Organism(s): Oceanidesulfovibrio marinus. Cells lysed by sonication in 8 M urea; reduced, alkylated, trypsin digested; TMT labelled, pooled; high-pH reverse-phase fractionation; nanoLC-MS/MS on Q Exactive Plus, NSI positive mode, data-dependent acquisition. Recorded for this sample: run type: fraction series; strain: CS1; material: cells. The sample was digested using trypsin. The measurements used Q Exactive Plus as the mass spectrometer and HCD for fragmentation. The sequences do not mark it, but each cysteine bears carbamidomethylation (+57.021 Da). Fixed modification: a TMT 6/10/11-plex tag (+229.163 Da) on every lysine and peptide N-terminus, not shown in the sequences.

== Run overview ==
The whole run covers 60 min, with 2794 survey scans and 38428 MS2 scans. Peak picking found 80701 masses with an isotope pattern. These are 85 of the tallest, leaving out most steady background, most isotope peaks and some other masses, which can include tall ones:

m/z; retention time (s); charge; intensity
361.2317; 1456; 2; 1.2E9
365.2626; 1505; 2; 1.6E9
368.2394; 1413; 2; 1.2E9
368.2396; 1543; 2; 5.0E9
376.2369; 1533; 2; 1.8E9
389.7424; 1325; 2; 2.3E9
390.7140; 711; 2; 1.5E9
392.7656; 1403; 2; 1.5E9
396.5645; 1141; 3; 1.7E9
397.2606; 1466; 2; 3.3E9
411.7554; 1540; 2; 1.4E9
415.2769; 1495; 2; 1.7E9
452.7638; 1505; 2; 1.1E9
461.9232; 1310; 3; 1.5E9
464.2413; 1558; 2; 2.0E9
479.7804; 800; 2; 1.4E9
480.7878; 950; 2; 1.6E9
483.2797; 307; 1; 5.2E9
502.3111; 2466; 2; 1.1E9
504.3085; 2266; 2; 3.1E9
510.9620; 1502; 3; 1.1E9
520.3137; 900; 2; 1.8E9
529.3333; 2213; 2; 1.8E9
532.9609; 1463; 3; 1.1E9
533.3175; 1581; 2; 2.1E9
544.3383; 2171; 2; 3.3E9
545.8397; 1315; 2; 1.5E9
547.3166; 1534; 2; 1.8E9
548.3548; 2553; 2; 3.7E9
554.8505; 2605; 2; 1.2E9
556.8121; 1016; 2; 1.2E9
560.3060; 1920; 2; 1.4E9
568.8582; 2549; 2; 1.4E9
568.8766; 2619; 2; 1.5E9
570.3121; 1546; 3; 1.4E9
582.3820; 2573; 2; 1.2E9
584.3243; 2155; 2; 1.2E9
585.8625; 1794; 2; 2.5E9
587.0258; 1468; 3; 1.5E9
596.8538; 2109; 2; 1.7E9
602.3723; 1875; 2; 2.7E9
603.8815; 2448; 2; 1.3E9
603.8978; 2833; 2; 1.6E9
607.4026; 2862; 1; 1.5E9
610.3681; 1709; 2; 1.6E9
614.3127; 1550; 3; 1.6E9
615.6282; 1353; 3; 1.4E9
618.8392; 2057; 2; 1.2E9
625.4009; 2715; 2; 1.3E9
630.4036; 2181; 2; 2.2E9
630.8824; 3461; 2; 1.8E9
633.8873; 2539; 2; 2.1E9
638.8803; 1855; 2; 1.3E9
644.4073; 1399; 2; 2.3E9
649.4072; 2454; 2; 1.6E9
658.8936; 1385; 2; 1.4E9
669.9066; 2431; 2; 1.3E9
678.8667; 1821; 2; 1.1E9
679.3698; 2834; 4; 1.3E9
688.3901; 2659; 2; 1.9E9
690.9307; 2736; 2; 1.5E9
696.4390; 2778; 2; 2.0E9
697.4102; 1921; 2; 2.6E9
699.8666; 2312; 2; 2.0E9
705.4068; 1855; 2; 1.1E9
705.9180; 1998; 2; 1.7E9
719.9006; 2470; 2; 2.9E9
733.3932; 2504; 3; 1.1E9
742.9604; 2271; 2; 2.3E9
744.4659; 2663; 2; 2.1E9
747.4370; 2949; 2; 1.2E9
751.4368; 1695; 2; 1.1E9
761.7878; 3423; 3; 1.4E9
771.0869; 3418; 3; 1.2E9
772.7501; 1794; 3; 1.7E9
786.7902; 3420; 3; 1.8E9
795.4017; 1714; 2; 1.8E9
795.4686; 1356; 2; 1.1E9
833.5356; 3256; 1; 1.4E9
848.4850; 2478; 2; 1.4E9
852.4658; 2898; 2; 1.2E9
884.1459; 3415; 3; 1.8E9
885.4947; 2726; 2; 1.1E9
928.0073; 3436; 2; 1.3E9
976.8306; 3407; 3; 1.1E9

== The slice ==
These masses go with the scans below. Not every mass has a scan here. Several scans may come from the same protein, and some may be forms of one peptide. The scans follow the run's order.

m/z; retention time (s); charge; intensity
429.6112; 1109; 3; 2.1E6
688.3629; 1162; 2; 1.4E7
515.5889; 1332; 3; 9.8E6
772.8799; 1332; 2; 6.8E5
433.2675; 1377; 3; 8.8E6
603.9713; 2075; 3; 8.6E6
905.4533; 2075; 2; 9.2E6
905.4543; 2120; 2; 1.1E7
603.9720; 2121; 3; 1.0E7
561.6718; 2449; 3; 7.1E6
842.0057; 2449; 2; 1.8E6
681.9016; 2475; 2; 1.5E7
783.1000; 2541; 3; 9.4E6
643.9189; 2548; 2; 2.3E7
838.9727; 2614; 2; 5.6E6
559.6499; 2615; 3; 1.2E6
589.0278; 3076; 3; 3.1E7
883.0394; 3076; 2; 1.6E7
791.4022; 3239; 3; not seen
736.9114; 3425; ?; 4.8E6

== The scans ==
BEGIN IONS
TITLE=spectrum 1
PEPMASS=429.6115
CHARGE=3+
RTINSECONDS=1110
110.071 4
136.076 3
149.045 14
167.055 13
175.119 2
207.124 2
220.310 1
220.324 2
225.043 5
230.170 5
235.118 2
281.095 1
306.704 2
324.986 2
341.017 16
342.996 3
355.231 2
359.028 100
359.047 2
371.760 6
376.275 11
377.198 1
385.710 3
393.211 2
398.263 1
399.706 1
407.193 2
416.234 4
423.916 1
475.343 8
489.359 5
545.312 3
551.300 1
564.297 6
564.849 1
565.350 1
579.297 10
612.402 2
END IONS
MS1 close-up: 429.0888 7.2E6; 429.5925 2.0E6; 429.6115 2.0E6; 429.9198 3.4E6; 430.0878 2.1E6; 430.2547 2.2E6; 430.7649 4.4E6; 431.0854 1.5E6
ID: no peptide assigned

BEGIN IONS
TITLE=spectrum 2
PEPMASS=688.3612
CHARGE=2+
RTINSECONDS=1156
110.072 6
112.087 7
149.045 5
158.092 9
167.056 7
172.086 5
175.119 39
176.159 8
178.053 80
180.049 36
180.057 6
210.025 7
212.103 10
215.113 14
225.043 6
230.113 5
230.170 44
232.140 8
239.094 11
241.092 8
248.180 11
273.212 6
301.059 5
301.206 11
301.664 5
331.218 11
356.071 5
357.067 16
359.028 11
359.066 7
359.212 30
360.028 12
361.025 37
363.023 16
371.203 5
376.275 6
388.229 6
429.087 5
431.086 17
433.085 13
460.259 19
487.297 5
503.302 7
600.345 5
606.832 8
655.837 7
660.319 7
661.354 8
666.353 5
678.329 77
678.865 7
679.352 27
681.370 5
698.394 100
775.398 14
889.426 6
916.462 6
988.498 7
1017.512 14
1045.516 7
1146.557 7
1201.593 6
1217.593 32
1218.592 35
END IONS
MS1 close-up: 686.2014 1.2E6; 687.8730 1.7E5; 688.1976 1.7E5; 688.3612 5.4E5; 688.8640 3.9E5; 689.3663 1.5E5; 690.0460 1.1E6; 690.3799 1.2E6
ID: ETW(+31.99)PNVGVGR (strong, 90%)
Assignments:
ion	m/z
imm(R-NH3)	112.087
y1-NH3	158.092
y1	175.119
int. PN	212.103
y2-NH3	215.113
tag ion	230.170
y2	232.140
a1	331.218
b1	359.212
y4-NH3	371.203
y4	388.229
b2	460.259
y5	487.297
b3-H2O	660.319
b3	678.329
precursor-H2O^2	679.352
y7-NH3	681.370
y7	698.394
b5	889.426
y8	916.462
b6	988.498
y9	1017.512
b7	1045.516
b9	1201.593

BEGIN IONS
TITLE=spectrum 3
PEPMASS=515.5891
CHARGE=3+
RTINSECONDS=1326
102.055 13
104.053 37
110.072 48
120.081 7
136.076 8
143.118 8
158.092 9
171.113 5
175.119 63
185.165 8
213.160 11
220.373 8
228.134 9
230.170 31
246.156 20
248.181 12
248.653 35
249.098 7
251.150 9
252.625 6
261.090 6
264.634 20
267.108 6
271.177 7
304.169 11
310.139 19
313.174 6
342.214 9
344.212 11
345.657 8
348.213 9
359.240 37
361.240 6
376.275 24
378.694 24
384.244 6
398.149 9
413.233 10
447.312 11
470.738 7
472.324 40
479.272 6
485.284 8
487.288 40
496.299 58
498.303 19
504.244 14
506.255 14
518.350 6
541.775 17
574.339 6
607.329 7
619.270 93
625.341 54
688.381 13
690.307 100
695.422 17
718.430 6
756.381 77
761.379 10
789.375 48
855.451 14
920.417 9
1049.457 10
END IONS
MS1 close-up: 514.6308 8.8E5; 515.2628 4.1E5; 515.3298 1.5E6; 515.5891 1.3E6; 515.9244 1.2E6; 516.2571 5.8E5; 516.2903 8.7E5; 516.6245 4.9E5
ID: NCDAVMEHLAR (very strong, 99%)
Assignments:
ion	m/z
imm(E)	102.055
imm(M)	104.053
imm(H)	110.072
int. AV-CO	143.118
y1-NH3	158.092
int. AV	171.113
y1	175.119
tag ion	230.170
y2	246.156
y4^2	248.653
int. EH-H2O	249.098
int. HL	251.150
int. ME	261.090
int. EH	267.108
y5-H2O^2	304.169
y5^2	313.174
y3-NH3	342.214
b1	344.212
y3	359.240
y6^2	378.694
int. MEH	398.149
y4-NH3	479.272
y4	496.299
b2	504.244
y5-H2O	607.329
b3	619.270
y5	625.341
b4	690.307
y6	756.381
a5	761.379
b5	789.375
y7	855.451
b6	920.417
b7	1049.457

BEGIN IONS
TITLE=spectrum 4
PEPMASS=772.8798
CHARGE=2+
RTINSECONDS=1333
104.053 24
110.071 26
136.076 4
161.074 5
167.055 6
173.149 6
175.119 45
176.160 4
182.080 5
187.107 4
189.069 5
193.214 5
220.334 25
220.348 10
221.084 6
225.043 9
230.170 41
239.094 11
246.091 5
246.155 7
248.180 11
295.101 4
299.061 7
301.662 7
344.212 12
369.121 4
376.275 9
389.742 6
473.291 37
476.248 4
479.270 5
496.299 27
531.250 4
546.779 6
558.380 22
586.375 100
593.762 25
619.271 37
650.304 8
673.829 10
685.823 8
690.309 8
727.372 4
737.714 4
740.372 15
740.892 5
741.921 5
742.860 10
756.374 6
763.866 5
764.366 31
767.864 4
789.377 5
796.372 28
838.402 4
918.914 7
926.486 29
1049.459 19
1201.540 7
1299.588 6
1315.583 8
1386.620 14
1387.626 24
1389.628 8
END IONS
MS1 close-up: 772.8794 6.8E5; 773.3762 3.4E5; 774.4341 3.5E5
The same neutral mass as scan 3, in a different charge state and at about the same time. The peaks in common include that scan's b3, b4, b5, b7, y1, y2, y4 and y6.
ID: NCDAVMEHLAR (very strong, 99%)
Assignments:
ion	m/z
imm(M)	104.053
imm(H)	110.071
y1	175.119
tag ion	230.170
y2	246.155
b1	344.212
a2	476.248
y4-NH3	479.270
y4	496.299
b8^2	593.762
b3	619.271
b9^2	650.304
b10^2	685.823
b4	690.309
y6	756.374
precursor-H2O^2	763.866
precursor-NH3^2	764.366
b5	789.377
y8	926.486
b7	1049.459
y10	1201.540

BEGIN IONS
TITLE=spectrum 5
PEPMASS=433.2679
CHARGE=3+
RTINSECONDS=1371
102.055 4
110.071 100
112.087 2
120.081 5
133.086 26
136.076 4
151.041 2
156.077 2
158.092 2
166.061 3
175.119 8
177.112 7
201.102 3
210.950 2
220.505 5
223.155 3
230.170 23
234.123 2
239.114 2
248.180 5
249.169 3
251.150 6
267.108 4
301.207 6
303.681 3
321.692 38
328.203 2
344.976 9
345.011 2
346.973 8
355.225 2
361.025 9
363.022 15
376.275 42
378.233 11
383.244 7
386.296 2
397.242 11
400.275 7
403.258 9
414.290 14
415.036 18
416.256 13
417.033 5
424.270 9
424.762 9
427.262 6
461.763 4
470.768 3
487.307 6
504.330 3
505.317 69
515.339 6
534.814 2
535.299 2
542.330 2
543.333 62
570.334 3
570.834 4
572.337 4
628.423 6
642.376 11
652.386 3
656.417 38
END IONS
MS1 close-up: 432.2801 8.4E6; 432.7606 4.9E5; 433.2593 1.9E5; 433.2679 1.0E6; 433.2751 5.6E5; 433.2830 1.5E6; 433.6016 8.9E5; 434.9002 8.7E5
ID: ALELHEK (very strong, 99%)
Assignments:
ion	m/z
imm(E)	102.055
imm(H)	110.071
int. LH-CO	223.155
tag ion	230.170
int. HE-CO	239.114
int. LH	251.150
int. HE	267.108
b1	301.207
y3^2	321.692
y1	376.275
y4^2	378.233
a2	386.296
b5^2	397.242
b2	414.290
precursor-H2O^3	427.262
b6^2	461.763
y2-H2O	487.307
y2	505.317
a3	515.339
b3	543.333
a4	628.423
y3	642.376
b4	656.417

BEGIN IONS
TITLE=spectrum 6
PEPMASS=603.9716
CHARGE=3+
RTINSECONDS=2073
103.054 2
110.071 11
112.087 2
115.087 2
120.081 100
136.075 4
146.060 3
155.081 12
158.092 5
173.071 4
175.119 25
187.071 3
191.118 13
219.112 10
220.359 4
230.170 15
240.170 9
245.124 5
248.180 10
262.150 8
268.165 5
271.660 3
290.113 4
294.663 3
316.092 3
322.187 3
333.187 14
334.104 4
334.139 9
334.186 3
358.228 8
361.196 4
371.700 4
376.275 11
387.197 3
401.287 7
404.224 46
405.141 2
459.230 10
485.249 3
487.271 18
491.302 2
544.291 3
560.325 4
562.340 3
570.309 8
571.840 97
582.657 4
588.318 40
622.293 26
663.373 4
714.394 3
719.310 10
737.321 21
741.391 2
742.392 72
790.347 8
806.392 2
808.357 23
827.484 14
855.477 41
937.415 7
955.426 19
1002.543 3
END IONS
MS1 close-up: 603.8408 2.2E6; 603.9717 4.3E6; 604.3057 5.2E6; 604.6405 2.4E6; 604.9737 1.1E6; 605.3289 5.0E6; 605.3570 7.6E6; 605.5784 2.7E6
ID: QETPGIFADW(+31.99)AASR (strong, 90%)
Assignments:
ion	m/z
imm(R-NH3)	112.087
imm(F)	120.081
int. PG	155.081
y1-NH3	158.092
y1	175.119
int. AD	187.071
int. FA-CO	191.118
int. FA	219.112
tag ion	230.170
y2-NH3	245.124
y2	262.150
int. PGI	268.165
int. W(+31.99)A	290.113
y3	333.187
int. DW(+31.99)	334.104
int. FAD	334.139
b1	358.228
y4-NH3	387.197
y4	404.224
int. ADW(+31.99)	405.141
b2	487.271
a3	560.325
b3-H2O	570.309
b3	588.318
y5	622.293
a5	714.394
y6-H2O	719.310
y6	737.321
b5	742.392
y7-H2O	790.347
y7	808.357
a6	827.484
b6	855.477
y8-H2O	937.415
y8	955.426
b7	1002.543

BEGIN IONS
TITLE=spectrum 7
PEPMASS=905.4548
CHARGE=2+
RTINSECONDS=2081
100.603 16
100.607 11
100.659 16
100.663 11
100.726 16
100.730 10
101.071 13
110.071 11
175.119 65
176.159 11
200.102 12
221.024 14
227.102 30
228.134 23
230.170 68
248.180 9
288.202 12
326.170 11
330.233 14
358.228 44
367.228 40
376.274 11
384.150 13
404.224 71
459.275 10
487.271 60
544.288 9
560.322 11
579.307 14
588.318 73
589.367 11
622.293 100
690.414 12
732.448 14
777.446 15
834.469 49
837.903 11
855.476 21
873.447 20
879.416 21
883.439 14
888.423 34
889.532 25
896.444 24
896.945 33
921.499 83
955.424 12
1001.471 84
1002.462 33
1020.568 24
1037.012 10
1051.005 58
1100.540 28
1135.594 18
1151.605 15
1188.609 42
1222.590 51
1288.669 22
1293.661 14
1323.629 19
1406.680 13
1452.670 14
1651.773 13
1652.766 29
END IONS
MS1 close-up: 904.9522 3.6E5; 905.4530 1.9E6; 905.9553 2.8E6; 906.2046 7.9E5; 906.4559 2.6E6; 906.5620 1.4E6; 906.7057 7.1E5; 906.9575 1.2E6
The same neutral mass as scan 6, in a different charge state and at about the same time. Recurring here: that scan's b1, b2, b3, b6, y1, y4, y5 and y8.
ID: QETPGIFADW(+31.99)AASR (strong, 90%)
Assignments:
ion	m/z
imm(Q)	101.071
y1	175.119
tag ion	230.170
a1	330.233
b1	358.228
y4	404.224
a2	459.275
b2	487.271
a3	560.322
b3	588.318
y5	622.293
b6	855.476
precursor-H2O^2	896.444
precursor-NH3^2	896.945
y8	955.424
b9	1188.609
y11	1222.590
y12	1323.629
b10	1406.680
y13	1452.670

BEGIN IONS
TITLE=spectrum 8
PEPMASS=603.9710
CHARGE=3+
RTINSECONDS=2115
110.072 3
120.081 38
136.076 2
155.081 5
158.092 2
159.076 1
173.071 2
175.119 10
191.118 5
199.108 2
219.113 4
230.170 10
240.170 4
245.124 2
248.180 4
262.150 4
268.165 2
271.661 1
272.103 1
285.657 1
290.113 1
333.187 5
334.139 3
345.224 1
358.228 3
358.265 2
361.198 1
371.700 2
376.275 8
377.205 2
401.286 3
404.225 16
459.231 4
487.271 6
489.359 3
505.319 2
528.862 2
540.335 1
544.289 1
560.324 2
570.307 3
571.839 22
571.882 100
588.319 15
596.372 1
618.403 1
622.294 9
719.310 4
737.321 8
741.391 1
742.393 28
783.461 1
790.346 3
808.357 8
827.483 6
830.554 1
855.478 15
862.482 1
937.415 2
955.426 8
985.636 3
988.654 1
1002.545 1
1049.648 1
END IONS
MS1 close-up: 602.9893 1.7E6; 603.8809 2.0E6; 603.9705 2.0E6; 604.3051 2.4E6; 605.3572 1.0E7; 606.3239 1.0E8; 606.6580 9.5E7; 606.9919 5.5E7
Same precursor as scan 6. The peaks in common include that scan's y1, y2, y3, y4, y5, y6, y7 and y8.
ID: QETPGIFADW(+31.99)AASR (strong, 90%)
Assignments:
ion	m/z
imm(F)	120.081
int. PG	155.081
y1-NH3	158.092
int. AS	159.076
y1	175.119
int. FA-CO	191.118
int. TP	199.108
int. FA	219.113
tag ion	230.170
y2-NH3	245.124
y2	262.150
int. PGI	268.165
int. W(+31.99)A	290.113
y3	333.187
int. FAD	334.139
b1	358.228
y4	404.225
b2	487.271
a3	560.324
b3-H2O	570.307
b3	588.319
y5	622.294
y6-H2O	719.310
y6	737.321
b5	742.393
y7-H2O	790.346
y7	808.357
a6	827.483
b6	855.478
y8-H2O	937.415
y8	955.426
b7	1002.545

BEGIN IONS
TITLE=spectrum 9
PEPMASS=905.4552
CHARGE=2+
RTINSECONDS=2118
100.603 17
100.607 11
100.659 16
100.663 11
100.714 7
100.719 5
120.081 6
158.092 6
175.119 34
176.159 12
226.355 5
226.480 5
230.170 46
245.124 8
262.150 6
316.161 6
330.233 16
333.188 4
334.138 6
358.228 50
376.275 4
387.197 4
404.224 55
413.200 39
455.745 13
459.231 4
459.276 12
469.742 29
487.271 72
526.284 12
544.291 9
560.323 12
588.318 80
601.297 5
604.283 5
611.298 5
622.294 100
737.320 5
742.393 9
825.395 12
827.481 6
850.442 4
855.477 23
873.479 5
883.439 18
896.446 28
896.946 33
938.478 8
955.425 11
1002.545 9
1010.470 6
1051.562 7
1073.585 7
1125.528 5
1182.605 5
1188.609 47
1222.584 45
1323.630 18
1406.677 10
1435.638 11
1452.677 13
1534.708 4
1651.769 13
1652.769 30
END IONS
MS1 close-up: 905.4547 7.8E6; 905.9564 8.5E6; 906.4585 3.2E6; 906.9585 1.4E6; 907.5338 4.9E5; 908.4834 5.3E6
The same precursor as scan 7. The peaks in common include scan 7's b10, y1, y4, y5, y8, y11, y12 and y13.
ID: QETPGIFADW(+31.99)AASR (strong, 90%)
Assignments:
ion	m/z
imm(F)	120.081
y1-NH3	158.092
y1	175.119
tag ion	230.170
y2-NH3	245.124
y2	262.150
y3-NH3	316.161
a1	330.233
y3	333.188
int. FAD	334.138
b1	358.228
y4-NH3	387.197
y4	404.224
a2	459.276
b2	487.271
a3	560.323
b3	588.318
int. PGIFAD	601.297
y5-H2O	604.283
y5	622.294
y6	737.320
b5	742.393
a6	827.481
b6	855.477
precursor-H2O^2	896.446
precursor-NH3^2	896.946
y8	955.425
b7	1002.545
b8	1073.585
y10	1125.528
b9	1188.609
y11	1222.584
y12	1323.630
b10	1406.677
y13-NH3	1435.638
y13	1452.677

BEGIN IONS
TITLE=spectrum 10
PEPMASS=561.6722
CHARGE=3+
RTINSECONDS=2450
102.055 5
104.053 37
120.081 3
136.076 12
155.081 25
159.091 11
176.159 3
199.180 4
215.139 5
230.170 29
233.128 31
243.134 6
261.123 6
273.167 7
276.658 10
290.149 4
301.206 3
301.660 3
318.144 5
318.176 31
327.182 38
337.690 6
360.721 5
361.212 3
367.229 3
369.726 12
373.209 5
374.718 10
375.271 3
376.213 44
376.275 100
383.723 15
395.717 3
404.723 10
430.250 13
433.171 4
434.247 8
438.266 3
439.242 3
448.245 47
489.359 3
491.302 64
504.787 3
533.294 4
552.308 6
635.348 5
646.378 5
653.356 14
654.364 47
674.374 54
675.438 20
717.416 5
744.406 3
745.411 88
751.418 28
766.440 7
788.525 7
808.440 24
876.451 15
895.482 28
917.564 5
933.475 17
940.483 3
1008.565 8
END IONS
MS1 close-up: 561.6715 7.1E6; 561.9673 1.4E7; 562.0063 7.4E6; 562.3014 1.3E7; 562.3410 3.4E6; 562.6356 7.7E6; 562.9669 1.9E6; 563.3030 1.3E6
ID: HANTLEIIWK (very strong, 99%)
Assignments:
ion	m/z
imm(E)	102.055
imm(W)	159.091
int. TL	215.139
tag ion	230.170
int. LE	243.134
y2-NH3^2	273.167
b3^2	276.658
b4-H2O^2	318.176
b4^2	327.182
b1	367.229
b5-H2O^2	374.718
y1	376.275
b5^2	383.723
b2	438.266
b6-H2O^2	439.242
b6^2	448.245
b7^2	504.787
b3	552.308
b4-H2O	635.348
b4	653.356
b9^2	654.364
y3	675.438
b5	766.440
y4	788.525
b6	895.482
y5	917.564
b7	1008.565

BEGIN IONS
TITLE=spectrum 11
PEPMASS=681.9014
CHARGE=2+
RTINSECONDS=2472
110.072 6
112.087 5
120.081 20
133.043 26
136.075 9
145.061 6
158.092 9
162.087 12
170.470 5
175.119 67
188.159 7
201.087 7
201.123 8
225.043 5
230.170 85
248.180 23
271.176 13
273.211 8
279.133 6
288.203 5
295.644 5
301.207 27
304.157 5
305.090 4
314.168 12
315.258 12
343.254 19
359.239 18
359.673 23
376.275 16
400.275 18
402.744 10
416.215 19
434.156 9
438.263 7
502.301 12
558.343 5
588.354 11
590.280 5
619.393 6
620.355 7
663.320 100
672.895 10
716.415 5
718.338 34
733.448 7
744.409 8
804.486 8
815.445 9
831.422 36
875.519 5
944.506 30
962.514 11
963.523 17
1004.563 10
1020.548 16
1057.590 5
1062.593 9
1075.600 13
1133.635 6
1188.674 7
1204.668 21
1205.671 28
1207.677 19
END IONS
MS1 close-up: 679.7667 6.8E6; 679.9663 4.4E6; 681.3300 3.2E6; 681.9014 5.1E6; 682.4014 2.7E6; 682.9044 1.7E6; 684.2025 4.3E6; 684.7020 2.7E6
ID: ISQGEAFLLR (very strong, 99%)
Assignments:
ion	m/z
imm(R-NH3)	112.087
imm(F)	120.081
y1-NH3	158.092
y1	175.119
tag ion	230.170
y2-NH3	271.176
y2	288.203
a1	315.258
b1	343.254
b3	558.343
y5	619.393
precursor-H2O^2	672.895
a5	716.415
b5	744.409
b6	815.445
b7-H2O	944.506
b7	962.514
y9	1020.548
b8-H2O	1057.590
b8	1075.600
b9	1188.674

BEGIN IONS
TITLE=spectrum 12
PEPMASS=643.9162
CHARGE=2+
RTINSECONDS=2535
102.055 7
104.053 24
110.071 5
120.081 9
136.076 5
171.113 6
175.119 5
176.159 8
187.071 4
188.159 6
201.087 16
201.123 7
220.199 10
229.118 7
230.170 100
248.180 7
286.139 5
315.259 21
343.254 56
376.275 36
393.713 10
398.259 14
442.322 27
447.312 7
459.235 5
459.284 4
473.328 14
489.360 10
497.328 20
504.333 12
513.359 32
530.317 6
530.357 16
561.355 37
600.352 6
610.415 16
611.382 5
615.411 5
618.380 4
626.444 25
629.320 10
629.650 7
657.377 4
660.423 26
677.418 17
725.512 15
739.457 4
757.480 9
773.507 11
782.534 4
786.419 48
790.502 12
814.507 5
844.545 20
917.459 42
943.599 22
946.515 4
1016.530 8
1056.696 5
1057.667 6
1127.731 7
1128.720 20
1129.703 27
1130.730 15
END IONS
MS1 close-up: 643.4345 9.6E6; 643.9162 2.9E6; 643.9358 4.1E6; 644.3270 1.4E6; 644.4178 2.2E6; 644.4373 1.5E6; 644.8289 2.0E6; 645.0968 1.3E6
ID: PAVIFGPK (very strong, 99%)
Assignments:
ion	m/z
imm(F)	120.081
tag ion	230.170
y1	376.275
b2	398.259
y2	473.328
b3	497.328
b4	610.415
y4	677.418
b5	757.480
y5	790.502
b6	814.507

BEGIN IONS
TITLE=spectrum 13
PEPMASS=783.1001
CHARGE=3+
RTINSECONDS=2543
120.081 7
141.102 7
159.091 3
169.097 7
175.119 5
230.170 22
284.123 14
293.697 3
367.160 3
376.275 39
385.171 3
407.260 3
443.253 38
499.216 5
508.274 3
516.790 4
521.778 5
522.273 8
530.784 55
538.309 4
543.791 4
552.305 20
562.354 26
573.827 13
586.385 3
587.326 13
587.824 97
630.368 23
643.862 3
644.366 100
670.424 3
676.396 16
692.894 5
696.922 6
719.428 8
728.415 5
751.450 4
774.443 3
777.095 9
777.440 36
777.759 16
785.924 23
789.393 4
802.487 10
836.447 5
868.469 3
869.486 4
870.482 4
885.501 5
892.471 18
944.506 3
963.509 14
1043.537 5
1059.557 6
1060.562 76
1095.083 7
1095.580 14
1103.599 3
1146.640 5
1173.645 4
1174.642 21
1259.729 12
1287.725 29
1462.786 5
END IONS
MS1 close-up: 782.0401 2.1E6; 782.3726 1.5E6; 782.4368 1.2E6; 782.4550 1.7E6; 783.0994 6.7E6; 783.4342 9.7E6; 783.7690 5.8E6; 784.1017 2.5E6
ID: TVRPSDFAALPADTNWK (very strong, 99%)
Assignments:
ion	m/z
imm(F)	120.081
int. PA-CO	141.102
imm(W)	159.091
int. PA	169.097
tag ion	230.170
int. PAD	284.123
b3^2	293.697
y1	376.275
int. PADT	385.171
b6^2	443.253
int. PADTN	499.216
b7-NH3^2	508.274
b7^2	516.790
y7-H2O^2	521.778
y7-NH3^2	522.273
y7^2	530.784
b8-NH3^2	543.791
b8^2	552.305
y2	562.354
b3	586.385
y8^2	587.326
b9^2	587.824
b10^2	644.366
y3	676.396
b11^2	692.894
b12^2	728.415
precursor-H2O^3	777.095
y4	777.440
b13^2	785.924
b14^2	836.447
b6-NH3	868.469
b6	885.501
y5	892.471
y6	963.509
y7-NH3	1043.537
y7	1060.562
b8	1103.599
a9	1146.640
y8	1173.645
b9	1174.642
a10	1259.729
b10	1287.725
y11	1462.786

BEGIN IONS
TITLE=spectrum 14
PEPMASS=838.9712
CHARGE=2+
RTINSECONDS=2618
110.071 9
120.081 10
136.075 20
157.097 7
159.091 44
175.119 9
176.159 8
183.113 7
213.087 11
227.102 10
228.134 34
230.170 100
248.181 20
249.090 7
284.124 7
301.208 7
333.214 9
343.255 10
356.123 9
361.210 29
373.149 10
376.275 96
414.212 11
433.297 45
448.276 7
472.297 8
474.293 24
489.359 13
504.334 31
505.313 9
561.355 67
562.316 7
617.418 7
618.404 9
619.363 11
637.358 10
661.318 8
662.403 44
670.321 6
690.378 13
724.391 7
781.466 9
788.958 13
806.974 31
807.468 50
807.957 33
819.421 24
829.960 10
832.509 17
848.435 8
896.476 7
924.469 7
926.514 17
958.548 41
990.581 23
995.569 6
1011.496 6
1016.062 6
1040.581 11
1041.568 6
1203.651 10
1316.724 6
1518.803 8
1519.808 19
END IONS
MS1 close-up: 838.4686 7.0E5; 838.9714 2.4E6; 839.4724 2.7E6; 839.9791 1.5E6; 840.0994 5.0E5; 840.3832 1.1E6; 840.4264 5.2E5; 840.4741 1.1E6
ID: MLYSTAYLEK (very strong, 99%)
Assignments:
ion	m/z
imm(Y)	136.075
tag ion	230.170
a1	333.214
b1	361.210
y1	376.275
b2	474.293
y2	505.313
y3	618.404
b3	637.358
b4	724.391
y4	781.466
precursor-H2O^2	829.960
b6	896.476
y7	1040.581
y8	1203.651
y9	1316.724

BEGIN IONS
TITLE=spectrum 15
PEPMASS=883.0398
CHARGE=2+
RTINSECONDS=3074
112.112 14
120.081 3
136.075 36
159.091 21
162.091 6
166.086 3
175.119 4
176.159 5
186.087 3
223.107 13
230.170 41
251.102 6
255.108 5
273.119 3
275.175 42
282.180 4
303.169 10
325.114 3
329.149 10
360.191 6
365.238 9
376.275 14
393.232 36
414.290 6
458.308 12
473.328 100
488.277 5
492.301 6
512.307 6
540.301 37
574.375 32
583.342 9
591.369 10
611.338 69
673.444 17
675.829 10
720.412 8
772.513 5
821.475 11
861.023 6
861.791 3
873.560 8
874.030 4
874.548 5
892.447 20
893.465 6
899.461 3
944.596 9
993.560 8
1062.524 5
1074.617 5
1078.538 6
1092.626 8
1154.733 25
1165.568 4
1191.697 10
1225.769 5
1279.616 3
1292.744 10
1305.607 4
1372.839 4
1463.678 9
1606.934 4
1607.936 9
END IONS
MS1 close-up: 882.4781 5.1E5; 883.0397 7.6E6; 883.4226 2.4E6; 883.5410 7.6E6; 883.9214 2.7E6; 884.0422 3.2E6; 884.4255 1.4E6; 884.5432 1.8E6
ID: YFAPIATVVTPK (very strong, 99%)
Assignments:
ion	m/z
imm(F)	120.081
imm(Y)	136.075
tag ion	230.170
int. API	282.180
a1	365.238
y1	376.275
b1	393.232
y2	473.328
a2	512.307
b2	540.301
y3	574.375
a3	583.342
b3	611.338
y4	673.444
y5	772.513
b5	821.475
y6	873.560
precursor-H2O^2	874.030
y7	944.596
b7	993.560
b8-H2O	1074.617
b8	1092.626
y9	1154.733
b9	1191.697
y10	1225.769
b10	1292.744
y11	1372.839

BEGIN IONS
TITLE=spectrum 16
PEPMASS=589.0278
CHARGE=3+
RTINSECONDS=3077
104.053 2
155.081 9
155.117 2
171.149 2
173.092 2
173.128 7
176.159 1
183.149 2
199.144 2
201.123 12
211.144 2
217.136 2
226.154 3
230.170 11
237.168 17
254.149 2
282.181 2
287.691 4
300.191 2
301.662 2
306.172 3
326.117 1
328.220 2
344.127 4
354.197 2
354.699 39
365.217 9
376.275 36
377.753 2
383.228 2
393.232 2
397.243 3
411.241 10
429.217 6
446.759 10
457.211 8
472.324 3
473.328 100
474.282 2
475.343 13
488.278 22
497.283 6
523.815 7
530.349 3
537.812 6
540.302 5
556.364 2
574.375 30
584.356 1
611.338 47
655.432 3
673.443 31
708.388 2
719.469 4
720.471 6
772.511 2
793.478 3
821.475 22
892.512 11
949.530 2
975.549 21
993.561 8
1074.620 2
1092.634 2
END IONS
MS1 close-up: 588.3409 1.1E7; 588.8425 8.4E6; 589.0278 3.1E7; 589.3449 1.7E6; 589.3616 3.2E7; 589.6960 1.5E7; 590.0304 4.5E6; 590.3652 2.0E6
The same neutral mass as scan 15, in a different charge state and at about the same time. Shared peaks include that scan's b5, b7, b8, y1, y2, y3, y4 and y5.
ID: YFAPIATVVTPK (very strong, 99%)
Assignments:
ion	m/z
int. AT-H2O	155.081
int. VV-CO	171.149
int. AT	173.092
int. TV-CO	173.128
int. PI-CO	183.149
int. VV	199.144
int. TV	201.123
int. PI	211.144
tag ion	230.170
y2^2	237.168
int. API	282.181
y3^2	287.691
int. TVV	300.191
y4-H2O^2	328.220
y1	376.275
y5-H2O^2	377.753
int. PIAT	383.228
b1	393.232
int. VVTP	397.243
y2	473.328
b2	540.302
y3-H2O	556.364
y3	574.375
b3	611.338
y4-H2O	655.432
y4	673.443
b4	708.388
y5	772.511
a5	793.478
b5	821.475
b6	892.512
b7-H2O	975.549
b7	993.561
b8-H2O	1074.620
b8	1092.634

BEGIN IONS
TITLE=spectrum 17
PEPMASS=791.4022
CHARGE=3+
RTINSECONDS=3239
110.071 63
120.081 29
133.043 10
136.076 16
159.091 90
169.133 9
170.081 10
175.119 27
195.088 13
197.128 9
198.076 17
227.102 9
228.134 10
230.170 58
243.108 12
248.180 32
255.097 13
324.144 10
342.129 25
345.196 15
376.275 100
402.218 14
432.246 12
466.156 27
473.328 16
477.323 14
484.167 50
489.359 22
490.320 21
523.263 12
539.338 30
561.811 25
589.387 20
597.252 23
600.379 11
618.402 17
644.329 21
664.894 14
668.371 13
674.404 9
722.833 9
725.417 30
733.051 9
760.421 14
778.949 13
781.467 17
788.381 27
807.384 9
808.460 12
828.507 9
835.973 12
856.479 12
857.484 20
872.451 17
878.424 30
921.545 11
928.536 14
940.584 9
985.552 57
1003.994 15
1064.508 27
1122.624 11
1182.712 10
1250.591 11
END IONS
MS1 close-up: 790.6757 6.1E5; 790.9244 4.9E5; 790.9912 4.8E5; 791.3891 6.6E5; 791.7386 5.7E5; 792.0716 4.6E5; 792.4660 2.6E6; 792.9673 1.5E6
ID: MAPDYAWWHGFYELK (very strong, 99%)
Assignments:
ion	m/z
imm(H)	110.071
imm(F)	120.081
imm(Y)	136.076
imm(W)	159.091
int. HG	195.088
tag ion	230.170
int. WH	324.144
y1	376.275
b2	432.246
y2	489.359
y7^2	561.811
y3	618.402
b4	644.329
b10^2	722.833
y4	781.467
b5	807.384
b6	878.424
y5	928.536
y6	985.552
b7	1064.508
y7	1122.624
b8	1250.591

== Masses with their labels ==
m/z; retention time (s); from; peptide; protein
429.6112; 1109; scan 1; unlabelled; -
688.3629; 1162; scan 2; ETW(+31.99)PNVGVGR; Hydroxylamine oxidoreductase (A0ABX6NL64)
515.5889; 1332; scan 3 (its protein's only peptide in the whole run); NCDAVMEHLAR; cheD (rests on one peptide)
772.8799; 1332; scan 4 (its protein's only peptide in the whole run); NCDAVMEHLAR; cheD (rests on one peptide)
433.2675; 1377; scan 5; ALELHEK; HAMP domain-containing protein (A0ABX6NED8)
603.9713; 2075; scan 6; QETPGIFADW(+31.99)AASR; Hydroxylamine oxidoreductase (A0ABX6NL64)
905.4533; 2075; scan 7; QETPGIFADW(+31.99)AASR; Hydroxylamine oxidoreductase (A0ABX6NL64)
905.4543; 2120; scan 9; QETPGIFADW(+31.99)AASR; Hydroxylamine oxidoreductase (A0ABX6NL64)
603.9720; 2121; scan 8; QETPGIFADW(+31.99)AASR; Hydroxylamine oxidoreductase (A0ABX6NL64)
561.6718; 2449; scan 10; HANTLEIIWK; Hydroxylamine oxidoreductase (A0ABX6NL64)
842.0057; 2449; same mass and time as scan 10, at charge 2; HANTLEIIWK; Hydroxylamine oxidoreductase (A0ABX6NL64)
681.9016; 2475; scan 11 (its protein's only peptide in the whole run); ISQGEAFLLR; histidine kinase (A0ABX6NMK0) (rests on one peptide)
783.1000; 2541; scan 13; TVRPSDFAALPADTNWK; Hydroxylamine oxidoreductase (A0ABX6NL64)
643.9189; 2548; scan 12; PAVIFGPK; Hydroxylamine oxidoreductase (A0ABX6NL64)
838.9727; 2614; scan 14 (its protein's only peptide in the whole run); MLYSTAYLEK; Transcriptional repressor (A0A6P1ZEC3) (rests on one peptide)
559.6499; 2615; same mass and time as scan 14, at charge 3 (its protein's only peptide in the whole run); MLYSTAYLEK; Transcriptional repressor (A0A6P1ZEC3) (rests on one peptide)
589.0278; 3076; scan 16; YFAPIATVVTPK; Hydroxylamine oxidoreductase (A0ABX6NL64)
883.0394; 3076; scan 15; YFAPIATVVTPK; Hydroxylamine oxidoreductase (A0ABX6NL64)
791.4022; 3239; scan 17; MAPDYAWWHGFYELK; Hydroxylamine oxidoreductase (A0ABX6NL64)
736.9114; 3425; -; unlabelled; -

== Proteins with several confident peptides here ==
- Scans 2, 6, 7, 8, 9, 10, 12, 13, 15, 16 and 17: 7 peptides of Hydroxylamine oxidoreductase (E8L03_19655, A0ABX6NL64). These scans cover residues 30-43, 84-95, 113-122, 160-169, 280-296, 382-396 and 432-439 of its 440 residues.